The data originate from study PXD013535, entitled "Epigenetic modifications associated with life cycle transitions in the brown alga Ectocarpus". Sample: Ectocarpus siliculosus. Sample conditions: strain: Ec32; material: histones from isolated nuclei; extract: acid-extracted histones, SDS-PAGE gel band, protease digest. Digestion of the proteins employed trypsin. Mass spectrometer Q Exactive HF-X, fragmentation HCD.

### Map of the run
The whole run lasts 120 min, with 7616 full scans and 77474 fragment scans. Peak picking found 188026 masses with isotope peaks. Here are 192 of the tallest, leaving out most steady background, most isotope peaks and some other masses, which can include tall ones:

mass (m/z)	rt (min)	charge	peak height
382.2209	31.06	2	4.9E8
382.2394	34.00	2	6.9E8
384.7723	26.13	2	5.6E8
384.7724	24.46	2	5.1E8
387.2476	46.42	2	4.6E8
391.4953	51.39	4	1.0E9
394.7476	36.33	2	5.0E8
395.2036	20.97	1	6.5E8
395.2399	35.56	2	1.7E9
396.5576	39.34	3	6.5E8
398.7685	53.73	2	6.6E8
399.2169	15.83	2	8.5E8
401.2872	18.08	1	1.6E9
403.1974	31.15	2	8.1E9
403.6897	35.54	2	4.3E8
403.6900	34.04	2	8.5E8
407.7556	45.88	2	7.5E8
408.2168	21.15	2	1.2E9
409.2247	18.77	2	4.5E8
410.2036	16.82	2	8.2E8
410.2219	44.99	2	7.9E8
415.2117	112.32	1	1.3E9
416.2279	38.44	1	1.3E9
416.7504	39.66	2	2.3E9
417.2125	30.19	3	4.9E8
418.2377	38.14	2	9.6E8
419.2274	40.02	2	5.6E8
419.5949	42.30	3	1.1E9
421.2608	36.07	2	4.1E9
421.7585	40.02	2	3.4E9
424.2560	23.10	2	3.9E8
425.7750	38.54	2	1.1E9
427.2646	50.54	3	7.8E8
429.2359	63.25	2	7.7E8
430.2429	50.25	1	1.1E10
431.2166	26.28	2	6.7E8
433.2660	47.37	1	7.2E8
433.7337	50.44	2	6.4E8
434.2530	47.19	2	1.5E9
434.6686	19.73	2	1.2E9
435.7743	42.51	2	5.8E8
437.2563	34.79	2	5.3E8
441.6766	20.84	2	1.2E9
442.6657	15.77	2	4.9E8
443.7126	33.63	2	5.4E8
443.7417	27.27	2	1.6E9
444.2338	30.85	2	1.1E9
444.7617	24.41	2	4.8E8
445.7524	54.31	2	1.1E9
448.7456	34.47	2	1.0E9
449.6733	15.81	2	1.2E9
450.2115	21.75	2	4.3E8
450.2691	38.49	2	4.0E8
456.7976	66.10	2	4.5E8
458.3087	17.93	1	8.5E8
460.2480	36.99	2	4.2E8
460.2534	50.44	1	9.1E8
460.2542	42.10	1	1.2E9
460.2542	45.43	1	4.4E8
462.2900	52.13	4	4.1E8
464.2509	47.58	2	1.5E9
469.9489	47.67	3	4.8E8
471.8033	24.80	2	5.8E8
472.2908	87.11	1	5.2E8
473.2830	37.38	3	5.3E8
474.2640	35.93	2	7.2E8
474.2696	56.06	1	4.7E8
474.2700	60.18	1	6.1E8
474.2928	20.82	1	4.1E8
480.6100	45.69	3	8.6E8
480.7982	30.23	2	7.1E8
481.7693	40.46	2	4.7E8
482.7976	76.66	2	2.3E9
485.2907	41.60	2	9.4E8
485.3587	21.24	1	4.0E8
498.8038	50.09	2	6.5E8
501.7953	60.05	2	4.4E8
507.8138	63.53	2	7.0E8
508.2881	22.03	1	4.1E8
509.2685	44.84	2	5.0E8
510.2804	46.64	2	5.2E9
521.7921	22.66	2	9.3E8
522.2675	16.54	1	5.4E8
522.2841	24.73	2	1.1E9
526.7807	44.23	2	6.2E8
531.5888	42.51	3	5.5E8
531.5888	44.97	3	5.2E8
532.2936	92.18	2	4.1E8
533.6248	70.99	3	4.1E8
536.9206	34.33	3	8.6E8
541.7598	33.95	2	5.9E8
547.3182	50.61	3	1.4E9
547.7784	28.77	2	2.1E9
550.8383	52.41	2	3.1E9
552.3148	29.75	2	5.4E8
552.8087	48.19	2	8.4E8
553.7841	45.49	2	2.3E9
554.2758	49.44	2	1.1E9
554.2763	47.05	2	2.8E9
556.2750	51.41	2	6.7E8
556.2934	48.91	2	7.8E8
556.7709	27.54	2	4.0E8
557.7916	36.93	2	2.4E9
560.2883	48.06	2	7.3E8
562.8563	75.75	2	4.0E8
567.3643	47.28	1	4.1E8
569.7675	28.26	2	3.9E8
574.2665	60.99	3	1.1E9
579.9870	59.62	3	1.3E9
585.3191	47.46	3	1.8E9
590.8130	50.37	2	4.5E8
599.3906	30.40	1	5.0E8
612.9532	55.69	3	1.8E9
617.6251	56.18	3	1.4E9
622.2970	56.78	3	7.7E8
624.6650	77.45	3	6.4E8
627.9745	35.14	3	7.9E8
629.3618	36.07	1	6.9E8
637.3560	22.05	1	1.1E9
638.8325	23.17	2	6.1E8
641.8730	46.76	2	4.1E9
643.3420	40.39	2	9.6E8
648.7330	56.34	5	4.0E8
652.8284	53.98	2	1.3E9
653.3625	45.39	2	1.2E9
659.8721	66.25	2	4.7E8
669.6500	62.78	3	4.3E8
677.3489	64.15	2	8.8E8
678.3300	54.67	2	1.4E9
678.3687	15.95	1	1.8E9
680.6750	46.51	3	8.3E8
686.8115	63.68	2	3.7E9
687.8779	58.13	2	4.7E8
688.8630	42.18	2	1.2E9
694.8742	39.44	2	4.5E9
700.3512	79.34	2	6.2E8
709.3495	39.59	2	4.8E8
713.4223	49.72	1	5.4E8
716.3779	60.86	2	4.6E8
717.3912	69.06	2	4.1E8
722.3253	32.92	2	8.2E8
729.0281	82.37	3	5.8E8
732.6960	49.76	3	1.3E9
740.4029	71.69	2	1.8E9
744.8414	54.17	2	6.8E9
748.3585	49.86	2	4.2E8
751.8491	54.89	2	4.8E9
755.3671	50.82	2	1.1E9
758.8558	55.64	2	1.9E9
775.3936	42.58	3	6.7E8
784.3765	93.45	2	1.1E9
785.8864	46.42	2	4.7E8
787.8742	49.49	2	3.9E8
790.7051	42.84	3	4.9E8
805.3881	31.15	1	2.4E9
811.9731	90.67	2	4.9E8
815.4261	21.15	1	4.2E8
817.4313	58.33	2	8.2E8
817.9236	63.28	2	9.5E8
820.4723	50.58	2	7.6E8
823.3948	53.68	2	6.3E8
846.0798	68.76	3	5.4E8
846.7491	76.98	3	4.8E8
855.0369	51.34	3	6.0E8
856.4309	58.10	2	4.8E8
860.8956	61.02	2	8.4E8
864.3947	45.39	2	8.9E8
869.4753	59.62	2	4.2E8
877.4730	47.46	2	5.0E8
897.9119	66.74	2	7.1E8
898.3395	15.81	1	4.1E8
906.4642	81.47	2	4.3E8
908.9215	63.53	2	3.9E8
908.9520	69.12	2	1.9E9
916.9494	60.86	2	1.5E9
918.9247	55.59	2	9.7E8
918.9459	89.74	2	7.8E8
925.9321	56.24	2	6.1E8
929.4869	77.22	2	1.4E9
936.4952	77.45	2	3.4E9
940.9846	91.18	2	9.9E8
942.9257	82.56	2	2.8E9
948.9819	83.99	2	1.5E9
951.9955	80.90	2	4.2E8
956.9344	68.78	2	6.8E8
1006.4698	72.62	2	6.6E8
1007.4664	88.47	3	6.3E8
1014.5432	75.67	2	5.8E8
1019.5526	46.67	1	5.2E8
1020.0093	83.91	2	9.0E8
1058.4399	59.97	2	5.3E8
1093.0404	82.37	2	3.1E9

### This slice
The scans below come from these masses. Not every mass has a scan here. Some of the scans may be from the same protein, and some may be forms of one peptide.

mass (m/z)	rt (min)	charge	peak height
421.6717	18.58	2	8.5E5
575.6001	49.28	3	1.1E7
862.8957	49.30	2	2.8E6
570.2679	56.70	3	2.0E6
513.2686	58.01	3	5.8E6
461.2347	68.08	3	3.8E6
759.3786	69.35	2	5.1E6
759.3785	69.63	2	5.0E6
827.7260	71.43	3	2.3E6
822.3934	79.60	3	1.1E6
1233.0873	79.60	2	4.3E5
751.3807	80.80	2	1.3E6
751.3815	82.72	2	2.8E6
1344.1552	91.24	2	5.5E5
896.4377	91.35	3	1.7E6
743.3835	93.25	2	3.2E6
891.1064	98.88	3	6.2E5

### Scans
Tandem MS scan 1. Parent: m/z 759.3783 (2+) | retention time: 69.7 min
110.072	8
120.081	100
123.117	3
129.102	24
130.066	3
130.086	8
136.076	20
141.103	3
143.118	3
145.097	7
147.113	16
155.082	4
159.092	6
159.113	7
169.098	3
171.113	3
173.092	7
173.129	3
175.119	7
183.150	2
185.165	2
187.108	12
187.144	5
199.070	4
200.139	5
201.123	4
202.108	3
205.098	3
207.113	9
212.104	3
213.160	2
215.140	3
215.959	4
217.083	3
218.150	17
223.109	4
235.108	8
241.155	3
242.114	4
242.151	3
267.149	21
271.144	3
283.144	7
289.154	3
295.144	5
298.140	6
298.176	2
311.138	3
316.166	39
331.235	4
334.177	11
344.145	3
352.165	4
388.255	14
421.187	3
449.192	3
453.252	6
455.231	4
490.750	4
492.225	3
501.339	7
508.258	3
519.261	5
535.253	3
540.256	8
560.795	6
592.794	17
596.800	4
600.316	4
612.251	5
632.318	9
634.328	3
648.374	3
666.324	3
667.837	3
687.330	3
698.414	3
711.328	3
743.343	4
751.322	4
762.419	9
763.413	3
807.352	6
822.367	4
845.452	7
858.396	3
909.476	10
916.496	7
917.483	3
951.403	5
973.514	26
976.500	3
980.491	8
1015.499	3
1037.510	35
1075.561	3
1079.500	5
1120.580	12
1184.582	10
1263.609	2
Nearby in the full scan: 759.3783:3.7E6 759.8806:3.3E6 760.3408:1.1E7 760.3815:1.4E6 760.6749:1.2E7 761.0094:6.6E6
Peak annotations:
- 147.113: y1 +K
- 218.150: y2 +A
- 331.235: y3 +L
- 388.255: y4 +G
- 501.339: y5 +L
- 648.374: y6 +M(+15.99)
- 762.419: y7 +N
- 455.231: y8++ +M(+15.99)
- 980.491: y9 +A
- 490.750: y9++
- 1037.510: y10 +G
- 519.261: y10++
- 1184.582: y11 +F
- 592.794: y11++
- 666.324: y12++ +F
- 187.108: b2 +VS
- 334.177: b3 +F
- 129.102: y1-H2O
- 130.086: y1-NH3
- 200.139: y2-H2O
- 201.123: y2-NH3
- 845.452: y8-CH4SO
- 916.496: y9-CH4SO
- 973.514: y10-CH4SO
- 1120.580: y11-CH4SO
- 560.795: y11-CH4SO++
- 634.328: y12-CH4SO++
- 169.098: b2-H2O
- 316.166: b3-H2O
- 159.113: a2
- 143.118: int(LG-CO)
- 171.113: int(LG)
- 205.098: int(FG)
- 207.113: int(SF-CO)
- 235.108: int(SF)
- 242.151: int(GLA)
- 267.149: int(FF-CO)
- 295.144: int(FF)
- 352.165: int(FFG)
- 120.081: immonium F
Top hit: VSFFGAM(+15.99)NM(+15.99)LGLAK
Probability correct: 99%

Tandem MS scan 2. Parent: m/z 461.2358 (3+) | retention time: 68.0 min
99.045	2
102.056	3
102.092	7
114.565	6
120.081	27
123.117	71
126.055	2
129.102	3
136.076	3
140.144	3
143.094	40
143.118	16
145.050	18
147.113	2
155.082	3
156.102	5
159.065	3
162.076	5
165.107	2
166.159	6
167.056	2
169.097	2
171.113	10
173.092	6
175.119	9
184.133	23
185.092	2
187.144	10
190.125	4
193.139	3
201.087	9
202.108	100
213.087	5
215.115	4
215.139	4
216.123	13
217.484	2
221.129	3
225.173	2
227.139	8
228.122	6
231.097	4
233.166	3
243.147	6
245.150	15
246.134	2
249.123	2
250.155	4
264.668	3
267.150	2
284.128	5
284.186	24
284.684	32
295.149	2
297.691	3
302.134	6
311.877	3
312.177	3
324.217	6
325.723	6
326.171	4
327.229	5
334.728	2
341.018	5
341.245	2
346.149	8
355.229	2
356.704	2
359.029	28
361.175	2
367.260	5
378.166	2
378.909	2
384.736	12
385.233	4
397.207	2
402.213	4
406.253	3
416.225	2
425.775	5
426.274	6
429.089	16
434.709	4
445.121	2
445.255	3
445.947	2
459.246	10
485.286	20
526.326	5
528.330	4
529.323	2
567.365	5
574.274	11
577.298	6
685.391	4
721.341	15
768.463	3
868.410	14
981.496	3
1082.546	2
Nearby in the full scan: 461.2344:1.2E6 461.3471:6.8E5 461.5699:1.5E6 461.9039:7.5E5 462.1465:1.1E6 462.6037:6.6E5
Peak annotations:
- 175.119: y1 +R
- 312.177: y2 +H
- 459.246: y3 +F
- 574.274: y4 +D
- 721.341: y5 +F
- 361.175: y5++
- 868.410: y6 +F
- 434.709: y6++
- 981.496: y7 +L
- 1082.546: y8 +T
- 171.113: b2 +VA
- 295.149: y2-NH3
- 143.118: a2
- 102.056: immonium E
- 120.081: immonium F
Top hit: VAETLFFDFHR
Probability correct: 99%

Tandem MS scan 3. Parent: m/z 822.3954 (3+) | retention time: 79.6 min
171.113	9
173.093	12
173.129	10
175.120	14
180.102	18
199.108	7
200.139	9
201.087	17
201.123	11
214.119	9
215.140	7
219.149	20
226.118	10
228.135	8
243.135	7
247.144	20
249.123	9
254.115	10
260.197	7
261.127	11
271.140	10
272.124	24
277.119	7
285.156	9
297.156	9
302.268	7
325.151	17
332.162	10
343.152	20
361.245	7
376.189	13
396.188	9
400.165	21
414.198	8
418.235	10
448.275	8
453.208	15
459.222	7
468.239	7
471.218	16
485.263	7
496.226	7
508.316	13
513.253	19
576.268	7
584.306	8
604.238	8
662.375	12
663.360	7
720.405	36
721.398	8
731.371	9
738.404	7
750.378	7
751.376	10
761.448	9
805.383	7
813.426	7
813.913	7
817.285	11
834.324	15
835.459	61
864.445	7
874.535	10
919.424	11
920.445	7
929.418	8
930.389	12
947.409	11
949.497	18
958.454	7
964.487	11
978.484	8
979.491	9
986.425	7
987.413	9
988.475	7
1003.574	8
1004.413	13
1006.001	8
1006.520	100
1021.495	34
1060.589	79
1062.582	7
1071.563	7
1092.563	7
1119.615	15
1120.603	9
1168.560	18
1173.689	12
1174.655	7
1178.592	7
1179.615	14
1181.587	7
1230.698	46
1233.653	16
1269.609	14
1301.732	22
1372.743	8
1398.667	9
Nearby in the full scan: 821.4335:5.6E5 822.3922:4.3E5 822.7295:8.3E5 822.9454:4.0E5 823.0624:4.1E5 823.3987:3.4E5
Peak annotations:
- 260.197: y2 +IK
- 361.245: y3 +T
- 508.316: y4 +F
- 738.404: y6 +TE
- 835.459: y7 +P
- 418.235: y7++
- 949.497: y8 +N
- 1006.520: y9 +G
- 1119.615: y10 +I
- 1233.653: y11 +N
- 731.371: y13++ +PM
- 261.127: b2 +LM(+15.99)
- 604.238: b5 +NND
- 834.324: b7 +TE
- 947.409: b8 +I
- 720.405: y6-H2O
- 751.376: y14-NH3++
- 929.418: b8-H2O
- 930.389: b8-NH3
- 986.425: b9-H2O
- 987.413: b9-NH3
- 919.424: a8
- 285.156: int(NIG)
- 400.165: int(GPMN)
- 513.253: int(PMNIG)
- 576.268: int(PTEFT)
Top hit: LM(+15.99)NNDTEIGPMNIGNPTEFTIK
Probability correct: 99%

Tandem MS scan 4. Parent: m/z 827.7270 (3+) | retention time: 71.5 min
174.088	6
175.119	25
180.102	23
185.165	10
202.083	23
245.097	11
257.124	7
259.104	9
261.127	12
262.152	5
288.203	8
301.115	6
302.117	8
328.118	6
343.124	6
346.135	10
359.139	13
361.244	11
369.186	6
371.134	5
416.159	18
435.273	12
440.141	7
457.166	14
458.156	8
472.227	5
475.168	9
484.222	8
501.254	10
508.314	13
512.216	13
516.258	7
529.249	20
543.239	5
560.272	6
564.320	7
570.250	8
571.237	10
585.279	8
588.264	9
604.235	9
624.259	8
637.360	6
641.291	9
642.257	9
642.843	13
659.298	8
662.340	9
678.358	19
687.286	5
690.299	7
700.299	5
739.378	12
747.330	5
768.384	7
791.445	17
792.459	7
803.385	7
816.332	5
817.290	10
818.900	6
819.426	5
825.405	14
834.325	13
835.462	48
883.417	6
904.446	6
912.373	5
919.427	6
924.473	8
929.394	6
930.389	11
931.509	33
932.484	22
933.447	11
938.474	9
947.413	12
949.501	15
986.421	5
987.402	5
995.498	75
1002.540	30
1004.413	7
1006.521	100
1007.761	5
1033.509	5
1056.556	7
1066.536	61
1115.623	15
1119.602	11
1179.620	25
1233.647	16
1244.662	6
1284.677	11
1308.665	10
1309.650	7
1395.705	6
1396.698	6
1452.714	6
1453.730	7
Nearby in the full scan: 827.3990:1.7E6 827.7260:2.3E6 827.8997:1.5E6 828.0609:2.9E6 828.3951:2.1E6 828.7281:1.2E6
Compared with scan 3, this peptide measures about 15.99 Da heavier. Recurring here: that scan's b8, y3, y4, y7, y8, y9, y10 and y11. Shifted by that mass, divided by the ion's charge: scan 3's y13++ to 739.378.
Peak annotations:
- 361.244: y3 +TIK
- 508.314: y4 +F
- 637.360: y5 +E
- 835.462: y7 +PT
- 949.501: y8 +N
- 1006.521: y9 +G
- 1119.602: y10 +I
- 1233.647: y11 +N
- 739.378: y13++ +PM(+15.99)
- 261.127: b2 +LM(+15.99)
- 604.235: b5 +NND
- 834.325: b7 +TE
- 947.413: b8 +I
- 932.484: y8-NH3
- 641.291: b6-CH4SO
- 687.286: b6-H2O
- 816.332: b7-H2O
- 883.417: b8-CH4SO
- 929.394: b8-H2O
- 930.389: b8-NH3
- 986.421: b9-H2O
- 987.402: b9-NH3
- 302.117: int(GPM(+15.99))
- 359.139: int(PM(+15.99)N)
- 416.159: int(GPM(+15.99)N)
Top hit: LM(+15.99)NNDTEIGPM(+15.99)NIGNPTEFTIK
Probability correct: 99%
Looks chimeric with: NSGSELAGM(+15.99)INEFIR, charge 2, m/z 827.40; its peaks: y1 175.119, b2 202.083, b3 259.104, y2 288.203, b4 346.135, y3 435.273, b6 588.264, b7 659.298, y5 678.358, y6 791.445, y7 938.474, y8 995.498, y9 1066.536, y10 1179.620, y11 1308.665, y13 1452.714

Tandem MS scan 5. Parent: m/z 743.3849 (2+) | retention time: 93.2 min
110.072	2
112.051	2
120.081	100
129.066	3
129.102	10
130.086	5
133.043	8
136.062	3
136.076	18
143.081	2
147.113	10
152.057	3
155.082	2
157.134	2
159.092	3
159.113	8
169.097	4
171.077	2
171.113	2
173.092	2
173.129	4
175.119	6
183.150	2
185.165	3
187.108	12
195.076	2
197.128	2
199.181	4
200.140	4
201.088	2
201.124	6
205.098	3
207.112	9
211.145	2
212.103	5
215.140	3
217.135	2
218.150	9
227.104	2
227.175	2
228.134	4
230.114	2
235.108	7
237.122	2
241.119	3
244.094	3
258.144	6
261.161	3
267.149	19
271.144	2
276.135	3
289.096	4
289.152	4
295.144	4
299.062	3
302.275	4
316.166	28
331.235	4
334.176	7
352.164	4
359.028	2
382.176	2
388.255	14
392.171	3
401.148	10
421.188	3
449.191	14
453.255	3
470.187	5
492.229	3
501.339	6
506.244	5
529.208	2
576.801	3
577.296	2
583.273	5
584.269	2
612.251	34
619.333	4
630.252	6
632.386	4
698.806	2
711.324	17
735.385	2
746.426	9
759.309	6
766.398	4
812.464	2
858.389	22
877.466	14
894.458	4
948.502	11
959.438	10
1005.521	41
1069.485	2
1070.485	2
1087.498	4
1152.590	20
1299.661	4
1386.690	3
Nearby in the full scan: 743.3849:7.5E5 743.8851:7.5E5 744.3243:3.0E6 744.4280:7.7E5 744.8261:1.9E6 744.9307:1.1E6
Against scan 1, the neutral mass is about 31.99 Da lighter. Recurring here: scan 1's b2, b3, y1, y2, y3, y4 and y5. Shifted by that mass, divided by the ion's charge: scan 1's y9 to 948.502, y10 to 1005.521, y11 to 1152.590, y11++ to 576.801.
Peak annotations:
- 147.113: y1 +K
- 218.150: y2 +A
- 331.235: y3 +L
- 388.255: y4 +G
- 501.339: y5 +L
- 632.386: y6 +M
- 746.426: y7 +N
- 877.466: y8 +M
- 948.502: y9 +A
- 1005.521: y10 +G
- 1152.590: y11 +F
- 576.801: y11++
- 1299.661: y12 +F
- 1386.690: y13 +S
- 187.108: b2 +VS
- 334.176: b3 +F
- 129.102: y1-H2O
- 130.086: y1-NH3
- 200.140: y2-H2O
- 201.124: y2-NH3
- 169.097: b2-H2O
- 316.166: b3-H2O
- 159.113: a2
- 129.066: int(GA)
- 171.113: int(LG)
- 205.098: int(FG)
- 207.112: int(SF-CO)
- 235.108: int(SF)
- 267.149: int(FF-CO)
- 276.135: int(FGA)
- 295.144: int(FF)
- 352.164: int(FFG)
- 382.176: int(SFF)
- 120.081: immonium F
Top hit: VSFFGAMNMLGLAK
Probability correct: 99%

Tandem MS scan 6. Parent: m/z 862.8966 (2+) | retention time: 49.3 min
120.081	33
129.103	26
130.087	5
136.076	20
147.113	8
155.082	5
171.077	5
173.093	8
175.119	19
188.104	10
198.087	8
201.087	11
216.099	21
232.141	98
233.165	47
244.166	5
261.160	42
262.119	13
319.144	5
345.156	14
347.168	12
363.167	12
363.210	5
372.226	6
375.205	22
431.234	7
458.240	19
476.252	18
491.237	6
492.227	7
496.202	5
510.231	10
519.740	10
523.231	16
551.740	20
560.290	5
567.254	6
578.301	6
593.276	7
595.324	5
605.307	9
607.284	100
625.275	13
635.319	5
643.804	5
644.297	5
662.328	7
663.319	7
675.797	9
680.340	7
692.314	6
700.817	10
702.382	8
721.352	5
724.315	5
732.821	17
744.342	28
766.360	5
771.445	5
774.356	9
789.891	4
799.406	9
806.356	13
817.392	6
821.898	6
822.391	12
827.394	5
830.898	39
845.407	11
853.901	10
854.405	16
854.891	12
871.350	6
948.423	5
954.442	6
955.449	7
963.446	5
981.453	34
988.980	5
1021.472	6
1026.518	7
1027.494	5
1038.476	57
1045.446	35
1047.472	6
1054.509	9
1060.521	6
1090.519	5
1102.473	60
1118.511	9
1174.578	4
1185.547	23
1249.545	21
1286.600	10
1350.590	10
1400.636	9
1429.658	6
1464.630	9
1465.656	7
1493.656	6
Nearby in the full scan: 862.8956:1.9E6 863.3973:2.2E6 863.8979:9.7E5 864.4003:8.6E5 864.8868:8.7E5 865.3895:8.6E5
Peak annotations:
- 175.119: y1 +R
- 232.141: y2 +G
- 347.168: y3 +D
- 510.231: y4 +Y
- 607.284: y5 +P
- 744.342: y6 +H
- 1045.446: y9 +PGM(+15.99)
- 523.231: y9++
- 1102.473: y10 +G
- 551.740: y10++
- 1249.545: y11 +F
- 625.275: y11++
- 1350.590: y12 +T
- 675.797: y12++
- 1464.630: y13 +N
- 732.821: y13++
- 806.356: y14++ +F
- 261.160: b2 +IF
- 375.205: b3 +N
- 476.252: b4 +T
- 680.340: b6 +FG
- 981.453: b9 +PGM(+15.99)
- 1118.511: b10 +H
- 1493.656: b13 +PYD
- 1038.476: y10-CH4SO
- 519.740: y10-CH4SO++
- 1185.547: y11-CH4SO
- 593.276: y11-CH4SO++
- 1286.600: y12-CH4SO
- 643.804: y12-CH4SO++
- 1400.636: y13-CH4SO
- 700.817: y13-CH4SO++
- 774.356: y14-CH4SO++
- 458.240: b4-H2O
- 605.307: b5-H2O
- 662.328: b6-H2O
- 663.319: b6-NH3
- 817.392: b8-NH3
- 963.446: b9-H2O
- 1054.509: b10-CH4SO
- 1429.658: b13-CH4SO
- 233.165: a2
- 1090.519: a10
- 1465.656: a13
- 830.898: precursor-CH4SO++
- 155.082: int(GP)
- 188.104: int(NT-CO)
- 198.087: int(NT-H2O)
- 216.099: int(NT)
- 262.119: int(FN)
- 345.156: int(FNT-H2O)
- 363.167: int(FNT)
- 120.081: immonium F
- 136.076: immonium Y
Top hit: IFNTFGPGM(+15.99)HPYDGR
Probability correct: 99%

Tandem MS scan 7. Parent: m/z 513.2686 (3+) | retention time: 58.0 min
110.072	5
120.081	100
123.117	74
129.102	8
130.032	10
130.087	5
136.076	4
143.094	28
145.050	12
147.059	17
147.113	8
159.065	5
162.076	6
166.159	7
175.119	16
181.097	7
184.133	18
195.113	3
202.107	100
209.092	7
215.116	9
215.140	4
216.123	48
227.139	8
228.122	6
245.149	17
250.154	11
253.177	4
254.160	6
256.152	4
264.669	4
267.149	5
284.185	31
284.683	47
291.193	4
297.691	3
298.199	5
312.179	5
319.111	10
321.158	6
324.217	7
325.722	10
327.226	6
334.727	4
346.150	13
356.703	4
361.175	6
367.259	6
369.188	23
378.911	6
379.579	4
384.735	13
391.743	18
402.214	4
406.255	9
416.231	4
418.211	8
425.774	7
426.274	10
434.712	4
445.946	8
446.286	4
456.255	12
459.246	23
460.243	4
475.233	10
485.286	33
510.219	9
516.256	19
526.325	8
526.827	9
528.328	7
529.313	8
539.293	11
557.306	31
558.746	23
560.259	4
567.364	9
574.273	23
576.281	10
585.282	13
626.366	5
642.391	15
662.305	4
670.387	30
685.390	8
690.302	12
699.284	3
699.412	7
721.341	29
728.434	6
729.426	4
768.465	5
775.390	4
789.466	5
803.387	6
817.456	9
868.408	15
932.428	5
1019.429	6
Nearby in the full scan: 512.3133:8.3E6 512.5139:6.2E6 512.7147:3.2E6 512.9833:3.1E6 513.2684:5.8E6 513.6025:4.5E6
Against scan 2, the neutral mass is about 156.10 Da heavier. Recurring here: that scan's y1, y2, y3, y4, y5, y5++, y6 and y6++.
Peak annotations:
- 175.119: y1 +R
- 312.179: y2 +H
- 459.246: y3 +F
- 574.273: y4 +D
- 721.341: y5 +F
- 361.175: y5++
- 868.408: y6 +F
- 434.712: y6++
- 456.255: b4
- 557.306: b5 +T
- 670.387: b6 +L
- 817.456: b7 +F
- 120.081: b2-NH3++
- 539.293: b5-H2O
- 642.391: a6
- 789.466: a7
- 110.072: immonium H
Top hit: RVAETLFFDFHR
Probability correct: 99%

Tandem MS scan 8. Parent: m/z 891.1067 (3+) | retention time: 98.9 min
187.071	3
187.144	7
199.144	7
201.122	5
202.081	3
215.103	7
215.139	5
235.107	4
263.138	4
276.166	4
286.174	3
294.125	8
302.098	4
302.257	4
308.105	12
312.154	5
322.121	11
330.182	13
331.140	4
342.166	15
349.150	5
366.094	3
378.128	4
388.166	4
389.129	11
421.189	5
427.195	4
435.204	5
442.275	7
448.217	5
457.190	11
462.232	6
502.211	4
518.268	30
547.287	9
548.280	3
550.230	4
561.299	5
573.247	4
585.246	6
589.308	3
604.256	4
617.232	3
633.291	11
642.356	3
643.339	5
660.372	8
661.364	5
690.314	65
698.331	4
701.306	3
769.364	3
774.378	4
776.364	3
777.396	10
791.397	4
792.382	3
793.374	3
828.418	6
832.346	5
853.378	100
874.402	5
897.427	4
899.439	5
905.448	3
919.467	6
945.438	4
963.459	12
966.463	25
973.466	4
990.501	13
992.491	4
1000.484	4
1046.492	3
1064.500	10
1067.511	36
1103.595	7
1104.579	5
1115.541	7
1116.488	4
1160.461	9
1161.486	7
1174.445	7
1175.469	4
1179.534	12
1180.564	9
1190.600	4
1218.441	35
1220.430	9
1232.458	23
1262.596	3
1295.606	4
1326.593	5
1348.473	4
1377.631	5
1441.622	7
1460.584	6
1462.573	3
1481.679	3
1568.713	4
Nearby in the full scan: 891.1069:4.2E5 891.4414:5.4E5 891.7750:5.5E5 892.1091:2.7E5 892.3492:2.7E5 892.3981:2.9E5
Peak annotations:
- 276.166: y2 +TR
- 518.268: y5 +GGQ
- 633.291: y6 +D
- 690.314: y7 +G
- 853.378: y8 +Y
- 427.195: y8++
- 966.463: y9 +I
- 1067.511: y10 +T
- 1295.606: y12 +DI
- 1481.679: y14 +GE
- 1568.713: y15 +S
- 199.144: b2 +VV
- 286.174: b3 +S
- 547.287: b5 +NF
- 660.372: b6 +I
- 919.467: b8 +MQ
- 990.501: b9 +A
- 1103.595: b10 +L
- 642.356: b6-H2O
- 643.339: b6-NH3
- 774.378: b7-NH3
- 973.466: b9-NH3
- 187.071: int(GE)
- 187.144: int(IT-CO)
- 201.122: int(LS)
- 202.081: int(SN)
- 215.139: int(IT)
- 302.098: int(GED)
- 331.140: int(MQA)
- 349.150: int(SNF)
- 389.129: int(SGED)
- 448.217: int(VSNF)
- 462.232: int(SNFI)
Top hit: VVSNFIMQALSGEDITIYGDGGQTR
Probability correct: 99%

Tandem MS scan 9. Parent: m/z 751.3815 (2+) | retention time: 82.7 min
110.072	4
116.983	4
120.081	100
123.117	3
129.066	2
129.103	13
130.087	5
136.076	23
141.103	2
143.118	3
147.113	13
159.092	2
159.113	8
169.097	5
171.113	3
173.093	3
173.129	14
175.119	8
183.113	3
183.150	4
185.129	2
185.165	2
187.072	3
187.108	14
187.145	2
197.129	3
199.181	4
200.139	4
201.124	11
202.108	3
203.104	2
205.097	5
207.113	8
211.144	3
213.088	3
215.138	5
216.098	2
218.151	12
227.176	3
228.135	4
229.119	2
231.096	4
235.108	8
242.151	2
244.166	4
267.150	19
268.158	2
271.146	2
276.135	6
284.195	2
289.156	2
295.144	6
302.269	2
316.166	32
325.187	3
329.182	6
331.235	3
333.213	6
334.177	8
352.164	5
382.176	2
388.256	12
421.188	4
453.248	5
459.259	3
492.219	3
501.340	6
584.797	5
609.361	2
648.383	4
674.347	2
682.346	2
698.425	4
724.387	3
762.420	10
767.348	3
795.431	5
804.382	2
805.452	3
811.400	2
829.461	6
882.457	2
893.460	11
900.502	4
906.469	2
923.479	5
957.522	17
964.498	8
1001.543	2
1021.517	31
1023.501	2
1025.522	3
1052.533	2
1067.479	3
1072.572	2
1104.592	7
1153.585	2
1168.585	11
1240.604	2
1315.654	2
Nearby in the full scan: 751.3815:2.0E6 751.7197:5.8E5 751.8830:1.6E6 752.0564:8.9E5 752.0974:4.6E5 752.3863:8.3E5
Against scan 1, this peptide measures about 15.99 Da lighter. Recurring here: that scan's b2, b3, y1, y2, y3, y4, y5 and y7. Shifted by that mass, divided by the ion's charge: scan 1's y9 to 964.498, y10 to 1021.517, y11 to 1168.585, y11++ to 584.797.
Peak annotations:
- 147.113: y1 +K
- 218.151: y2 +A
- 331.235: y3 +L
- 388.256: y4 +G
- 501.340: y5 +L
- 762.420: y7 +NM(+15.99)
- 893.460: y8 +M
- 964.498: y9 +A
- 1021.517: y10 +G
- 1168.585: y11 +F
- 584.797: y11++
- 1315.654: y12 +F
- 187.108: b2 +VS
- 334.177: b3 +F
- 129.103: y1-H2O
- 130.087: y1-NH3
- 200.139: y2-H2O
- 201.124: y2-NH3
- 698.425: y7-CH4SO
- 829.461: y8-CH4SO
- 900.502: y9-CH4SO
- 957.522: y10-CH4SO
- 1104.592: y11-CH4SO
- 169.097: b2-H2O
- 316.166: b3-H2O
- 159.113: a2
- 129.066: int(GA)
- 143.118: int(LG-CO)
- 171.113: int(LG)
- 185.129: int(LA)
- 205.097: int(FG)
- 207.113: int(SF-CO)
- 235.108: int(SF)
- 242.151: int(GLA)
- 267.150: int(FF-CO)
- 276.135: int(FGA)
- 284.195: int(LGL)
- 295.144: int(FF)
- 352.164: int(FFG)
- 382.176: int(SFF)
- 120.081: immonium F
Top hit: VSFFGAMNM(+15.99)LGLAK
Probability correct: 98%
Looks chimeric with: SLQVELTELSTEQADYISVK, charge 3, m/z 751.72; its peaks: b3 329.182, y3 333.213, y5 609.361, y6 724.387, y7 795.431, y8 923.479, y9 1052.533, y11 1240.604

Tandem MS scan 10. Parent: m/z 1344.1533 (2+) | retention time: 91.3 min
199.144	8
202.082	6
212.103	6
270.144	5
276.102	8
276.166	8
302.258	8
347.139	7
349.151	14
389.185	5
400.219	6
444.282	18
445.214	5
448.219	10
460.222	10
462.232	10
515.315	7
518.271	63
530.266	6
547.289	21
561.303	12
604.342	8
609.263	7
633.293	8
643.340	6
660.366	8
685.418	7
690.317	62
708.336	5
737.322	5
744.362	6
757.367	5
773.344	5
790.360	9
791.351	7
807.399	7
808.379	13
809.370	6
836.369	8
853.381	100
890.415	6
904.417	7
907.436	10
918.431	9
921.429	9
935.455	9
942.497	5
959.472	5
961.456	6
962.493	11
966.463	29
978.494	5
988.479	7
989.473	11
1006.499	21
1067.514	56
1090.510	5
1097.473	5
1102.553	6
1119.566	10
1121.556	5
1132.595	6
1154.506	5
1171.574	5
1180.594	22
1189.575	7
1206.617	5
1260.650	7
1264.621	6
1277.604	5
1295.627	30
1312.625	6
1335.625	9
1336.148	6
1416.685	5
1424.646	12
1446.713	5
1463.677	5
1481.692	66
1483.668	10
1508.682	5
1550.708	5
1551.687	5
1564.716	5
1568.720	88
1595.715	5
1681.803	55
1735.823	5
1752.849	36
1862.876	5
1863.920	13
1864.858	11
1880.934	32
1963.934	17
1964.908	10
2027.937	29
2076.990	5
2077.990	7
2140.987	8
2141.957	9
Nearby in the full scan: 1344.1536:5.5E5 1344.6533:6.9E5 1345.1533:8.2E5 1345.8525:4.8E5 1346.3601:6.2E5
Compared with scan 8, this peptide measures about 15.99 Da heavier. The peaks in common include scan 8's y6, y7, y8, y9, y10, y12, y14 and y15. Moved by the same mass: scan 8's b8 to 935.455, b9 to 1006.499.
Peak annotations:
- 276.166: y2 +TR
- 518.271: y5 +GGQ
- 633.293: y6 +D
- 690.317: y7 +G
- 853.381: y8 +Y
- 966.463: y9 +I
- 1067.514: y10 +T
- 1180.594: y11 +I
- 1295.627: y12 +D
- 1424.646: y13 +E
- 1481.692: y14 +G
- 1568.720: y15 +S
- 1681.803: y16 +L
- 1752.849: y17 +A
- 2027.937: y19 +M(+15.99)Q
- 2140.987: y20 +I
- 199.144: b2 +VV
- 400.219: b4 +SN
- 547.289: b5 +F
- 660.366: b6 +I
- 807.399: b7 +M(+15.99)
- 935.455: b8 +Q
- 1006.499: b9 +A
- 1206.617: b11 +LS
- 1277.604: y12-H2O
- 1463.677: y14-H2O
- 1550.708: y15-H2O
- 1551.687: y15-NH3
- 1735.823: y17-NH3
- 1862.876: y18-H2O
- 1963.934: y19-CH4SO
- 530.266: b5-NH3
- 643.340: b6-NH3
- 918.431: b8-NH3
- 988.479: b9-H2O
- 989.473: b9-NH3
- 1102.553: b10-NH3
- 1189.575: b11-NH3
- 1335.625: precursor-NH3++
- 202.082: int(SN)
- 276.102: int(M(+15.99)Q)
- 347.139: int(M(+15.99)QA)
- 349.151: int(SNF)
- 389.185: int(IM(+15.99)Q)
- 448.219: int(VSNF)
- 460.222: int(IM(+15.99)QA)
- 462.232: int(SNFI)
Top hit: VVSNFIM(+15.99)QALSGEDITIYGDGGQTR
Probability correct: 99%

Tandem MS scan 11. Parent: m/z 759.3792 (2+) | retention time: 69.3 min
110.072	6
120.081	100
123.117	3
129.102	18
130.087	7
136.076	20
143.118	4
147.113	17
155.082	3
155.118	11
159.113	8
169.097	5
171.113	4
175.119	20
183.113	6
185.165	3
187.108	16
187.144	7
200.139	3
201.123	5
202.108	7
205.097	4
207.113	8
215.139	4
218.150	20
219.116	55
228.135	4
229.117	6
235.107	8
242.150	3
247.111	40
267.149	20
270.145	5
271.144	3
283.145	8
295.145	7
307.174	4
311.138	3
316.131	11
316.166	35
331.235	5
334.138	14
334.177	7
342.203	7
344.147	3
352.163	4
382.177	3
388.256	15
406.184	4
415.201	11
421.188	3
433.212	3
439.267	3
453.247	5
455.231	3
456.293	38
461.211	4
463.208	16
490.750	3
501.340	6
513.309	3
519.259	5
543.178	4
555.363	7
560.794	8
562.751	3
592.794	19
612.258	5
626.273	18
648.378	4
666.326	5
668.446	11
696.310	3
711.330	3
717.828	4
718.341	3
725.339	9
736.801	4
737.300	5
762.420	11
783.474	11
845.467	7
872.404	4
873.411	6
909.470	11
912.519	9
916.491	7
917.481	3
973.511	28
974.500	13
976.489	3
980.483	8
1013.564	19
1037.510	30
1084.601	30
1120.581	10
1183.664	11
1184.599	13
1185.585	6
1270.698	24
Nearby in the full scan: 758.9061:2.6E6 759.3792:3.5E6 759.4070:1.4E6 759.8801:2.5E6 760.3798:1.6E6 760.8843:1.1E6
Same precursor as scan 1 and at about the same time. Recurring here: scan 1's y7, y8++, y9, y9++, y10, y10++, y11++ and y12++.
Peak annotations:
- 147.113: y1 +K
- 218.150: y2 +A
- 331.235: y3 +L
- 388.256: y4 +G
- 501.340: y5 +L
- 648.378: y6 +M(+15.99)
- 762.420: y7 +N
- 455.231: y8++ +M(+15.99)
- 980.483: y9 +A
- 490.750: y9++
- 1037.510: y10 +G
- 519.259: y10++
- 592.794: y11++ +F
- 666.326: y12++ +F
- 187.108: b2 +VS
- 334.177: b3 +F
- 129.102: y1-H2O
- 130.087: y1-NH3
- 200.139: y2-H2O
- 201.123: y2-NH3
- 916.491: y9-CH4SO
- 973.511: y10-CH4SO
- 1120.581: y11-CH4SO
- 560.794: y11-CH4SO++
- 169.097: b2-H2O
- 316.166: b3-H2O
- 159.113: a2
- 242.150: int(GLA)
- 352.163: int(FFG)
- 382.177: int(SFF)
- 120.081: immonium F
Top hit: VSFFGAM(+15.99)NM(+15.99)LGLAK
Probability correct: 99%
Looks chimeric with: M(+15.99)VSVATEDLVPALR, charge 2, m/z 758.91; its peaks: y1 175.119, b2 247.111, b4 433.212, y4 456.293, y5 555.363, y6 668.446, y7 783.474, y8 912.519, y9 1013.564, y10 1084.601, y11 1183.664, y12 1270.698

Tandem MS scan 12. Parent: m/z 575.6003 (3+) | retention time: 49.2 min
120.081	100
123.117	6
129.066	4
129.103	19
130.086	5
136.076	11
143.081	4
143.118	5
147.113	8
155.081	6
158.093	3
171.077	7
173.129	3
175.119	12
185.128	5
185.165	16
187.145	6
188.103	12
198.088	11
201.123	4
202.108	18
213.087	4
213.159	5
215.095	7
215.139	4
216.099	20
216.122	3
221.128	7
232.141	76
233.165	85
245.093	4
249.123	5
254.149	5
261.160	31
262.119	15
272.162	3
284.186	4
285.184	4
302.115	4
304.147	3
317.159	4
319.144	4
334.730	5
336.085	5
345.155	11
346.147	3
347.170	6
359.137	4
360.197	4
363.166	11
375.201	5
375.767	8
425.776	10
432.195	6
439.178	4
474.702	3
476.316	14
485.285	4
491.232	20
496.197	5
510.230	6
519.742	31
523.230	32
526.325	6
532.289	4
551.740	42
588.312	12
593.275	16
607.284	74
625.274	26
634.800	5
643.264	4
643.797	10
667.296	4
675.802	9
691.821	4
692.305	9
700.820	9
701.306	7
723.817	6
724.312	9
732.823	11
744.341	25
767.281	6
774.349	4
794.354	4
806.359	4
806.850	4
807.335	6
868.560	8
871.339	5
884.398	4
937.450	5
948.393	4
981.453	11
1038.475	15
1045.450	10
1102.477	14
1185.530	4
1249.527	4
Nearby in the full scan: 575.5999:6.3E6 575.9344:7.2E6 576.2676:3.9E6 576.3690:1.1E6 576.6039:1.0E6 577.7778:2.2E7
The same neutral mass as scan 6, at another charge and at about the same time. The peaks in common include that scan's y9++, y10, y10++, y11, y11++, y12++, y13++ and y14++.
Peak annotations:
- 175.119: y1 +R
- 232.141: y2 +G
- 347.170: y3 +D
- 510.230: y4 +Y
- 607.284: y5 +P
- 304.147: y5++
- 744.341: y6 +H
- 948.393: y8 +GM(+15.99)
- 474.702: y8++
- 1045.450: y9 +P
- 523.230: y9++
- 1102.477: y10 +G
- 551.740: y10++
- 1249.527: y11 +F
- 625.274: y11++
- 675.802: y12++ +T
- 732.823: y13++ +N
- 806.359: y14++ +F
- 261.160: b2 +IF
- 375.201: b3 +N
- 981.453: b9
- 158.093: y1-NH3
- 884.398: y8-CH4SO
- 491.232: y9-CH4SO++
- 1038.475: y10-CH4SO
- 519.742: y10-CH4SO++
- 593.275: y11-CH4SO++
- 643.797: y12-CH4SO++
- 700.820: y13-CH4SO++
- 723.817: y13-H2O++
- 724.312: y13-NH3++
- 233.165: a2
- 155.081: int(GP)
- 188.103: int(NT-CO)
- 198.088: int(NT-H2O)
- 216.099: int(NT)
- 221.128: int(TF-CO)
- 249.123: int(TF)
- 262.119: int(FN)
- 302.115: int(PGM(+15.99))
- 345.155: int(FNT-H2O)
- 359.137: int(GPGM(+15.99))
- 363.166: int(FNT)
- 439.178: int(PGM(+15.99)H)
- 120.081: immonium F
- 136.076: immonium Y
Top hit: IFNTFGPGM(+15.99)HPYDGR
Probability correct: 99%

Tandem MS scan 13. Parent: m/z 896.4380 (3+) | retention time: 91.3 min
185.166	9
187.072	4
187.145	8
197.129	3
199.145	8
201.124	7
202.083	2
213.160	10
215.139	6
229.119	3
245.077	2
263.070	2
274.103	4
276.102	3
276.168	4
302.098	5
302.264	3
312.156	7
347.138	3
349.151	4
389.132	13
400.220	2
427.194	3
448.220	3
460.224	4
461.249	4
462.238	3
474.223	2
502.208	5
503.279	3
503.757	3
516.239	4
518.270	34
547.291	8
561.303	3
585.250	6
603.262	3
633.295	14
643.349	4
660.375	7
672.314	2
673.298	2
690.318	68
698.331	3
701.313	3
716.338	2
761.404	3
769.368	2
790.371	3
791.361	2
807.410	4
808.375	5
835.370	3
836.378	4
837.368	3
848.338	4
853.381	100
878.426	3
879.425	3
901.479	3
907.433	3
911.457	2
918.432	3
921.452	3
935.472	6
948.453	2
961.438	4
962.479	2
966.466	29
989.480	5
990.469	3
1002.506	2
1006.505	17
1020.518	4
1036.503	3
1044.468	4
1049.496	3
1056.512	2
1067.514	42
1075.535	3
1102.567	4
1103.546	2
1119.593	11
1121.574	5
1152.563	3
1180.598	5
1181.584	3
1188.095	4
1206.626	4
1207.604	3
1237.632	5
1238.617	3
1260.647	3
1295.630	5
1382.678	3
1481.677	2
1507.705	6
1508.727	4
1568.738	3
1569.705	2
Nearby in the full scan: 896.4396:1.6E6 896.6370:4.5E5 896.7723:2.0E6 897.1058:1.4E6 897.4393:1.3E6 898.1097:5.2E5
Same neutral mass as scan 10, in a different charge state and at about the same time. Recurring here: scan 10's y5, y6, y7, y8, y9, y10, y11 and y12.
Peak annotations:
- 276.168: y2 +TR
- 461.249: y4 +GQ
- 518.270: y5 +G
- 633.295: y6 +D
- 690.318: y7 +G
- 853.381: y8 +Y
- 427.194: y8++
- 966.466: y9 +I
- 1067.514: y10 +T
- 1180.598: y11 +I
- 1295.630: y12 +D
- 199.145: b2 +VV
- 400.220: b4 +SN
- 547.291: b5 +F
- 660.375: b6 +I
- 807.410: b7 +M(+15.99)
- 935.472: b8 +Q
- 1006.505: b9 +A
- 1119.593: b10 +L
- 1206.626: b11 +S
- 1507.705: b14 +GED
- 672.314: y7-H2O
- 673.298: y7-NH3
- 835.370: y8-H2O
- 948.453: y9-H2O
- 1049.496: y10-H2O
- 643.349: b6-NH3
- 989.480: b9-NH3
- 1102.567: b10-NH3
- 187.072: int(GE)
- 187.145: int(IT-CO)
- 197.129: int(IT-H2O)
- 201.124: int(LS)
- 202.083: int(SN)
- 215.139: int(IT)
- 229.119: int(DI)
- 245.077: int(ED)
- 274.103: int(SGE)
- 276.102: int(M(+15.99)Q)
- 302.098: int(GED)
- 347.138: int(M(+15.99)QA)
- 349.151: int(SNF)
- 389.132: int(SGED)
- 448.220: int(VSNF)
- 460.224: int(IM(+15.99)QA)
- 462.238: int(SNFI)
Top hit: VVSNFIM(+15.99)QALSGEDITIYGDGGQTR
Probability correct: 99%

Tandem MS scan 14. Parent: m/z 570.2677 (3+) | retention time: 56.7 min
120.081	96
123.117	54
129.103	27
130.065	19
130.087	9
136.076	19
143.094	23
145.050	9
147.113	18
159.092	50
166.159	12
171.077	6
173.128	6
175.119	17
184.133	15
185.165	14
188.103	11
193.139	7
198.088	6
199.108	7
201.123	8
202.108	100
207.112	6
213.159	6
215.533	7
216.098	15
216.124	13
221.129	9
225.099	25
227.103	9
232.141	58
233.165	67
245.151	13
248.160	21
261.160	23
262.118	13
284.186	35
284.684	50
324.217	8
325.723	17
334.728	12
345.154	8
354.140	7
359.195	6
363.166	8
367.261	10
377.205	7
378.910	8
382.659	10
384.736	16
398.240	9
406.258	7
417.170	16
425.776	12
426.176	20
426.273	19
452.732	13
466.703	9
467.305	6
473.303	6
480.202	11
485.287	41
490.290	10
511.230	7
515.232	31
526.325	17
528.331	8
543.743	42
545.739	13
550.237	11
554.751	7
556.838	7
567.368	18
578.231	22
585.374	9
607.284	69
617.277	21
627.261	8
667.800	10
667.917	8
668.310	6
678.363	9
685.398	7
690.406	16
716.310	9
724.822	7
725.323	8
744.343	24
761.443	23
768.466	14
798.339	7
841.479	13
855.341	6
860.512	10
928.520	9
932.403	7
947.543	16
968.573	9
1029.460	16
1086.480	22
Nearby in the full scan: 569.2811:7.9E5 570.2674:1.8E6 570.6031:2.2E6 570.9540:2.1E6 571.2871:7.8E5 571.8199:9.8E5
Relative to scan 6, the neutral mass is about 16.00 Da lighter. The peaks in common include that scan's b2, y1, y2, y5 and y6. Shifted by that mass, divided by the ion's charge: that scan's y9 to 1029.460, y9++ to 515.232, y10 to 1086.480, y10++ to 543.743, y11++ to 617.277.
Peak annotations:
- 175.119: y1 +R
- 232.141: y2 +G
- 607.284: y5 +PYD
- 744.343: y6 +H
- 932.403: y8 +GM
- 466.703: y8++
- 1029.460: y9 +P
- 515.232: y9++
- 1086.480: y10 +G
- 543.743: y10++
- 617.277: y11++ +F
- 667.800: y12++ +T
- 724.822: y13++ +N
- 261.160: b2 +IF
- 716.310: y13-NH3++
- 233.165: a2
- 345.154: int(FNT-H2O)
- 363.166: int(FNT)
- 120.081: immonium F
- 136.076: immonium Y
- 725.323: y13++ M+1
Top hit: IFNTFGPGMHPYDGR
Probability correct: 99%

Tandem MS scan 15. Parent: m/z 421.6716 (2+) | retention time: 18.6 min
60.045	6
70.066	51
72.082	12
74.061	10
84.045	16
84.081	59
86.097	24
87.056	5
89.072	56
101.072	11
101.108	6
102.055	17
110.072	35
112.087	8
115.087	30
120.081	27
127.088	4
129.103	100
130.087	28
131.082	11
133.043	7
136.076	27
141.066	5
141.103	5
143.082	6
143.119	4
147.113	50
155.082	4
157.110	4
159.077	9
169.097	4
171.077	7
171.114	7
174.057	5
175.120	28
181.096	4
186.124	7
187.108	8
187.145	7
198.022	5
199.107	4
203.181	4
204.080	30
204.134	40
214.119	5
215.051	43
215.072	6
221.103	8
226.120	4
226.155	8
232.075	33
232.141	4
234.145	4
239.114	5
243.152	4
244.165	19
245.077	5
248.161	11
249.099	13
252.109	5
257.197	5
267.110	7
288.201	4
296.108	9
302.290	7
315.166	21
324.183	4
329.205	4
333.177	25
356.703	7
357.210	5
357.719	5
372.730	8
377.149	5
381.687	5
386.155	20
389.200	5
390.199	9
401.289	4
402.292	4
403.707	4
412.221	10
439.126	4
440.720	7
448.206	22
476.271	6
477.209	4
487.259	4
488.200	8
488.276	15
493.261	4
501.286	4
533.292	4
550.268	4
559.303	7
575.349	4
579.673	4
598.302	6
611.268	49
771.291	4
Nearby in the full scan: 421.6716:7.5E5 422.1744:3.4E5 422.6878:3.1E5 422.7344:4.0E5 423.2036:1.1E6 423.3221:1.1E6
Peak annotations:
- 147.113: y1 +K
- 204.134: y2 +G
- 333.177: y3 +E
- 448.206: y4 +D
- 611.268: y5 +Y
- 386.155: y6++ +C(+57.02)
- 232.075: b2 +AC(+57.02)
- 129.103: y1-H2O
- 130.087: y1-NH3
- 186.124: y2-H2O
- 187.108: y2-NH3
- 315.166: y3-H2O
- 377.149: y6-H2O++
- 204.080: a2
- 439.126: int(C(+57.02)YD)
- 84.045: immonium E-H2O
- 84.081: immonium K-NH3
- 101.108: immonium K
- 102.055: immonium E
- 133.043: immonium C(cam)
- 136.076: immonium Y
Top hit: AC(+57.02)YDEGK
Probability correct: 99%

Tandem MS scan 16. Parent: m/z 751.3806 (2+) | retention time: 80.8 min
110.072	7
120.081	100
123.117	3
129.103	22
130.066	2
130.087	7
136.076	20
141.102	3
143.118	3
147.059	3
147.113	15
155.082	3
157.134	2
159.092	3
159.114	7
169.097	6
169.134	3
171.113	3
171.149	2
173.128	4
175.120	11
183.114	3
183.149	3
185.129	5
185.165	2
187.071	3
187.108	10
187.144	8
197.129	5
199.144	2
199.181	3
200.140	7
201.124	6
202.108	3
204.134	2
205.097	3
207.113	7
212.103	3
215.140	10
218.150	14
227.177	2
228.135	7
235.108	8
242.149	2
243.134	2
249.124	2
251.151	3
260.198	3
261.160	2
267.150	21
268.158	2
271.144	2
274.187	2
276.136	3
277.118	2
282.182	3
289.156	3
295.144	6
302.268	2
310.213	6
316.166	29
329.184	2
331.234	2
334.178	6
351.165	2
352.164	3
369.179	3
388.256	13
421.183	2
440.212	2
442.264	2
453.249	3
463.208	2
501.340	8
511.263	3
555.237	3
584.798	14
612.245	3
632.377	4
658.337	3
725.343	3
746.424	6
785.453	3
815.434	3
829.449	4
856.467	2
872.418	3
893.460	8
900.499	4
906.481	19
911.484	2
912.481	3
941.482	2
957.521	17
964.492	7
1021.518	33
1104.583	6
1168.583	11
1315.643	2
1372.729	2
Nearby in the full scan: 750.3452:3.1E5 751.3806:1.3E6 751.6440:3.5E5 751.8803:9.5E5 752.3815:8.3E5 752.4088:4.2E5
The same precursor as scan 9, but 2 min earlier. A modification may sit on another residue here, which would move the fragments between the two sites. The peaks in common include that scan's y3, y4, y5, y8, y9, y10, y11 and y11++.
Peak annotations:
- 147.113: y1 +K
- 218.150: y2 +A
- 331.234: y3 +L
- 388.256: y4 +G
- 501.340: y5 +L
- 632.377: y6 +M
- 746.424: y7 +N
- 893.460: y8 +M(+15.99)
- 964.492: y9 +A
- 1021.518: y10 +G
- 511.263: y10++
- 1168.583: y11 +F
- 584.798: y11++
- 658.337: y12++ +F
- 187.108: b2 +VS
- 334.178: b3 +F
- 129.103: y1-H2O
- 130.087: y1-NH3
- 200.140: y2-H2O
- 201.124: y2-NH3
- 900.499: y9-CH4SO
- 957.521: y10-CH4SO
- 1104.583: y11-CH4SO
- 169.097: b2-H2O
- 316.166: b3-H2O
- 159.114: a2
- 143.118: int(LG-CO)
- 157.134: int(LA-CO)
- 171.113: int(LG)
- 185.129: int(LA)
- 205.097: int(FG)
- 207.113: int(SF-CO)
- 235.108: int(SF)
- 242.149: int(GLA)
- 267.150: int(FF-CO)
- 276.136: int(FGA)
- 295.144: int(FF)
- 352.164: int(FFG)
- 120.081: immonium F
Top hit: VSFFGAM(+15.99)NMLGLAK
Probability correct: 99%

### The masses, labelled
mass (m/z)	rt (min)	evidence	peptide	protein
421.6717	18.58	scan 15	AC(+57.02)YDEGK	UDP-glucuronic acid decarboxylase 1 (D7G8T6)
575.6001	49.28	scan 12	IFNTFGPGM(+15.99)HPYDGR	UDP-glucuronic acid decarboxylase 1 (D7G8T6)
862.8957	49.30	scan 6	IFNTFGPGM(+15.99)HPYDGR	UDP-glucuronic acid decarboxylase 1 (D7G8T6)
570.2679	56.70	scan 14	IFNTFGPGMHPYDGR	UDP-glucuronic acid decarboxylase 1 (D7G8T6)
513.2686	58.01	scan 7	RVAETLFFDFHR	UDP-glucuronic acid decarboxylase 1 (D7G8T6)
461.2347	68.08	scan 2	VAETLFFDFHR	UDP-glucuronic acid decarboxylase 1 (D7G8T6)
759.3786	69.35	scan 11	VSFFGAM(+15.99)NM(+15.99)LGLAK	UDP-glucuronic acid decarboxylase 1 (D7G8T6)
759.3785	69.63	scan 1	VSFFGAM(+15.99)NM(+15.99)LGLAK	UDP-glucuronic acid decarboxylase 1 (D7G8T6)
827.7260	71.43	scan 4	LM(+15.99)NNDTEIGPM(+15.99)NIGNPTEFTIK	UDP-glucuronic acid decarboxylase 1 (D7G8T6)
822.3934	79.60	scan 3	LM(+15.99)NNDTEIGPMNIGNPTEFTIK	UDP-glucuronic acid decarboxylase 1 (D7G8T6)
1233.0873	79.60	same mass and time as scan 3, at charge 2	LM(+15.99)NNDTEIGPMNIGNPTEFTIK	UDP-glucuronic acid decarboxylase 1 (D7G8T6)
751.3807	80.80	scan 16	VSFFGAM(+15.99)NMLGLAK	UDP-glucuronic acid decarboxylase 1 (D7G8T6)
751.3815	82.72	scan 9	VSFFGAMNM(+15.99)LGLAK	UDP-glucuronic acid decarboxylase 1 (D7G8T6)
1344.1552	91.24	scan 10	VVSNFIM(+15.99)QALSGEDITIYGDGGQTR	UDP-glucuronic acid decarboxylase 1 (D7G8T6)
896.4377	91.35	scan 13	VVSNFIM(+15.99)QALSGEDITIYGDGGQTR	UDP-glucuronic acid decarboxylase 1 (D7G8T6)
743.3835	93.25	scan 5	VSFFGAMNMLGLAK	UDP-glucuronic acid decarboxylase 1 (D7G8T6)
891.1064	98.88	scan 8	VVSNFIMQALSGEDITIYGDGGQTR	UDP-glucuronic acid decarboxylase 1 (D7G8T6)

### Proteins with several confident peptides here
- Scans 1, 2, 3, 4, 5, 6, 7, 8, 9, 10, 11, 12, 13, 14, 15 and 16: 7 peptides of UDP-glucuronic acid decarboxylase 1 (Esi_0915_0001, D7G8T6). These scans cover residues 18-31, 69-87, 98-137 and 152-173 of its 275 residues.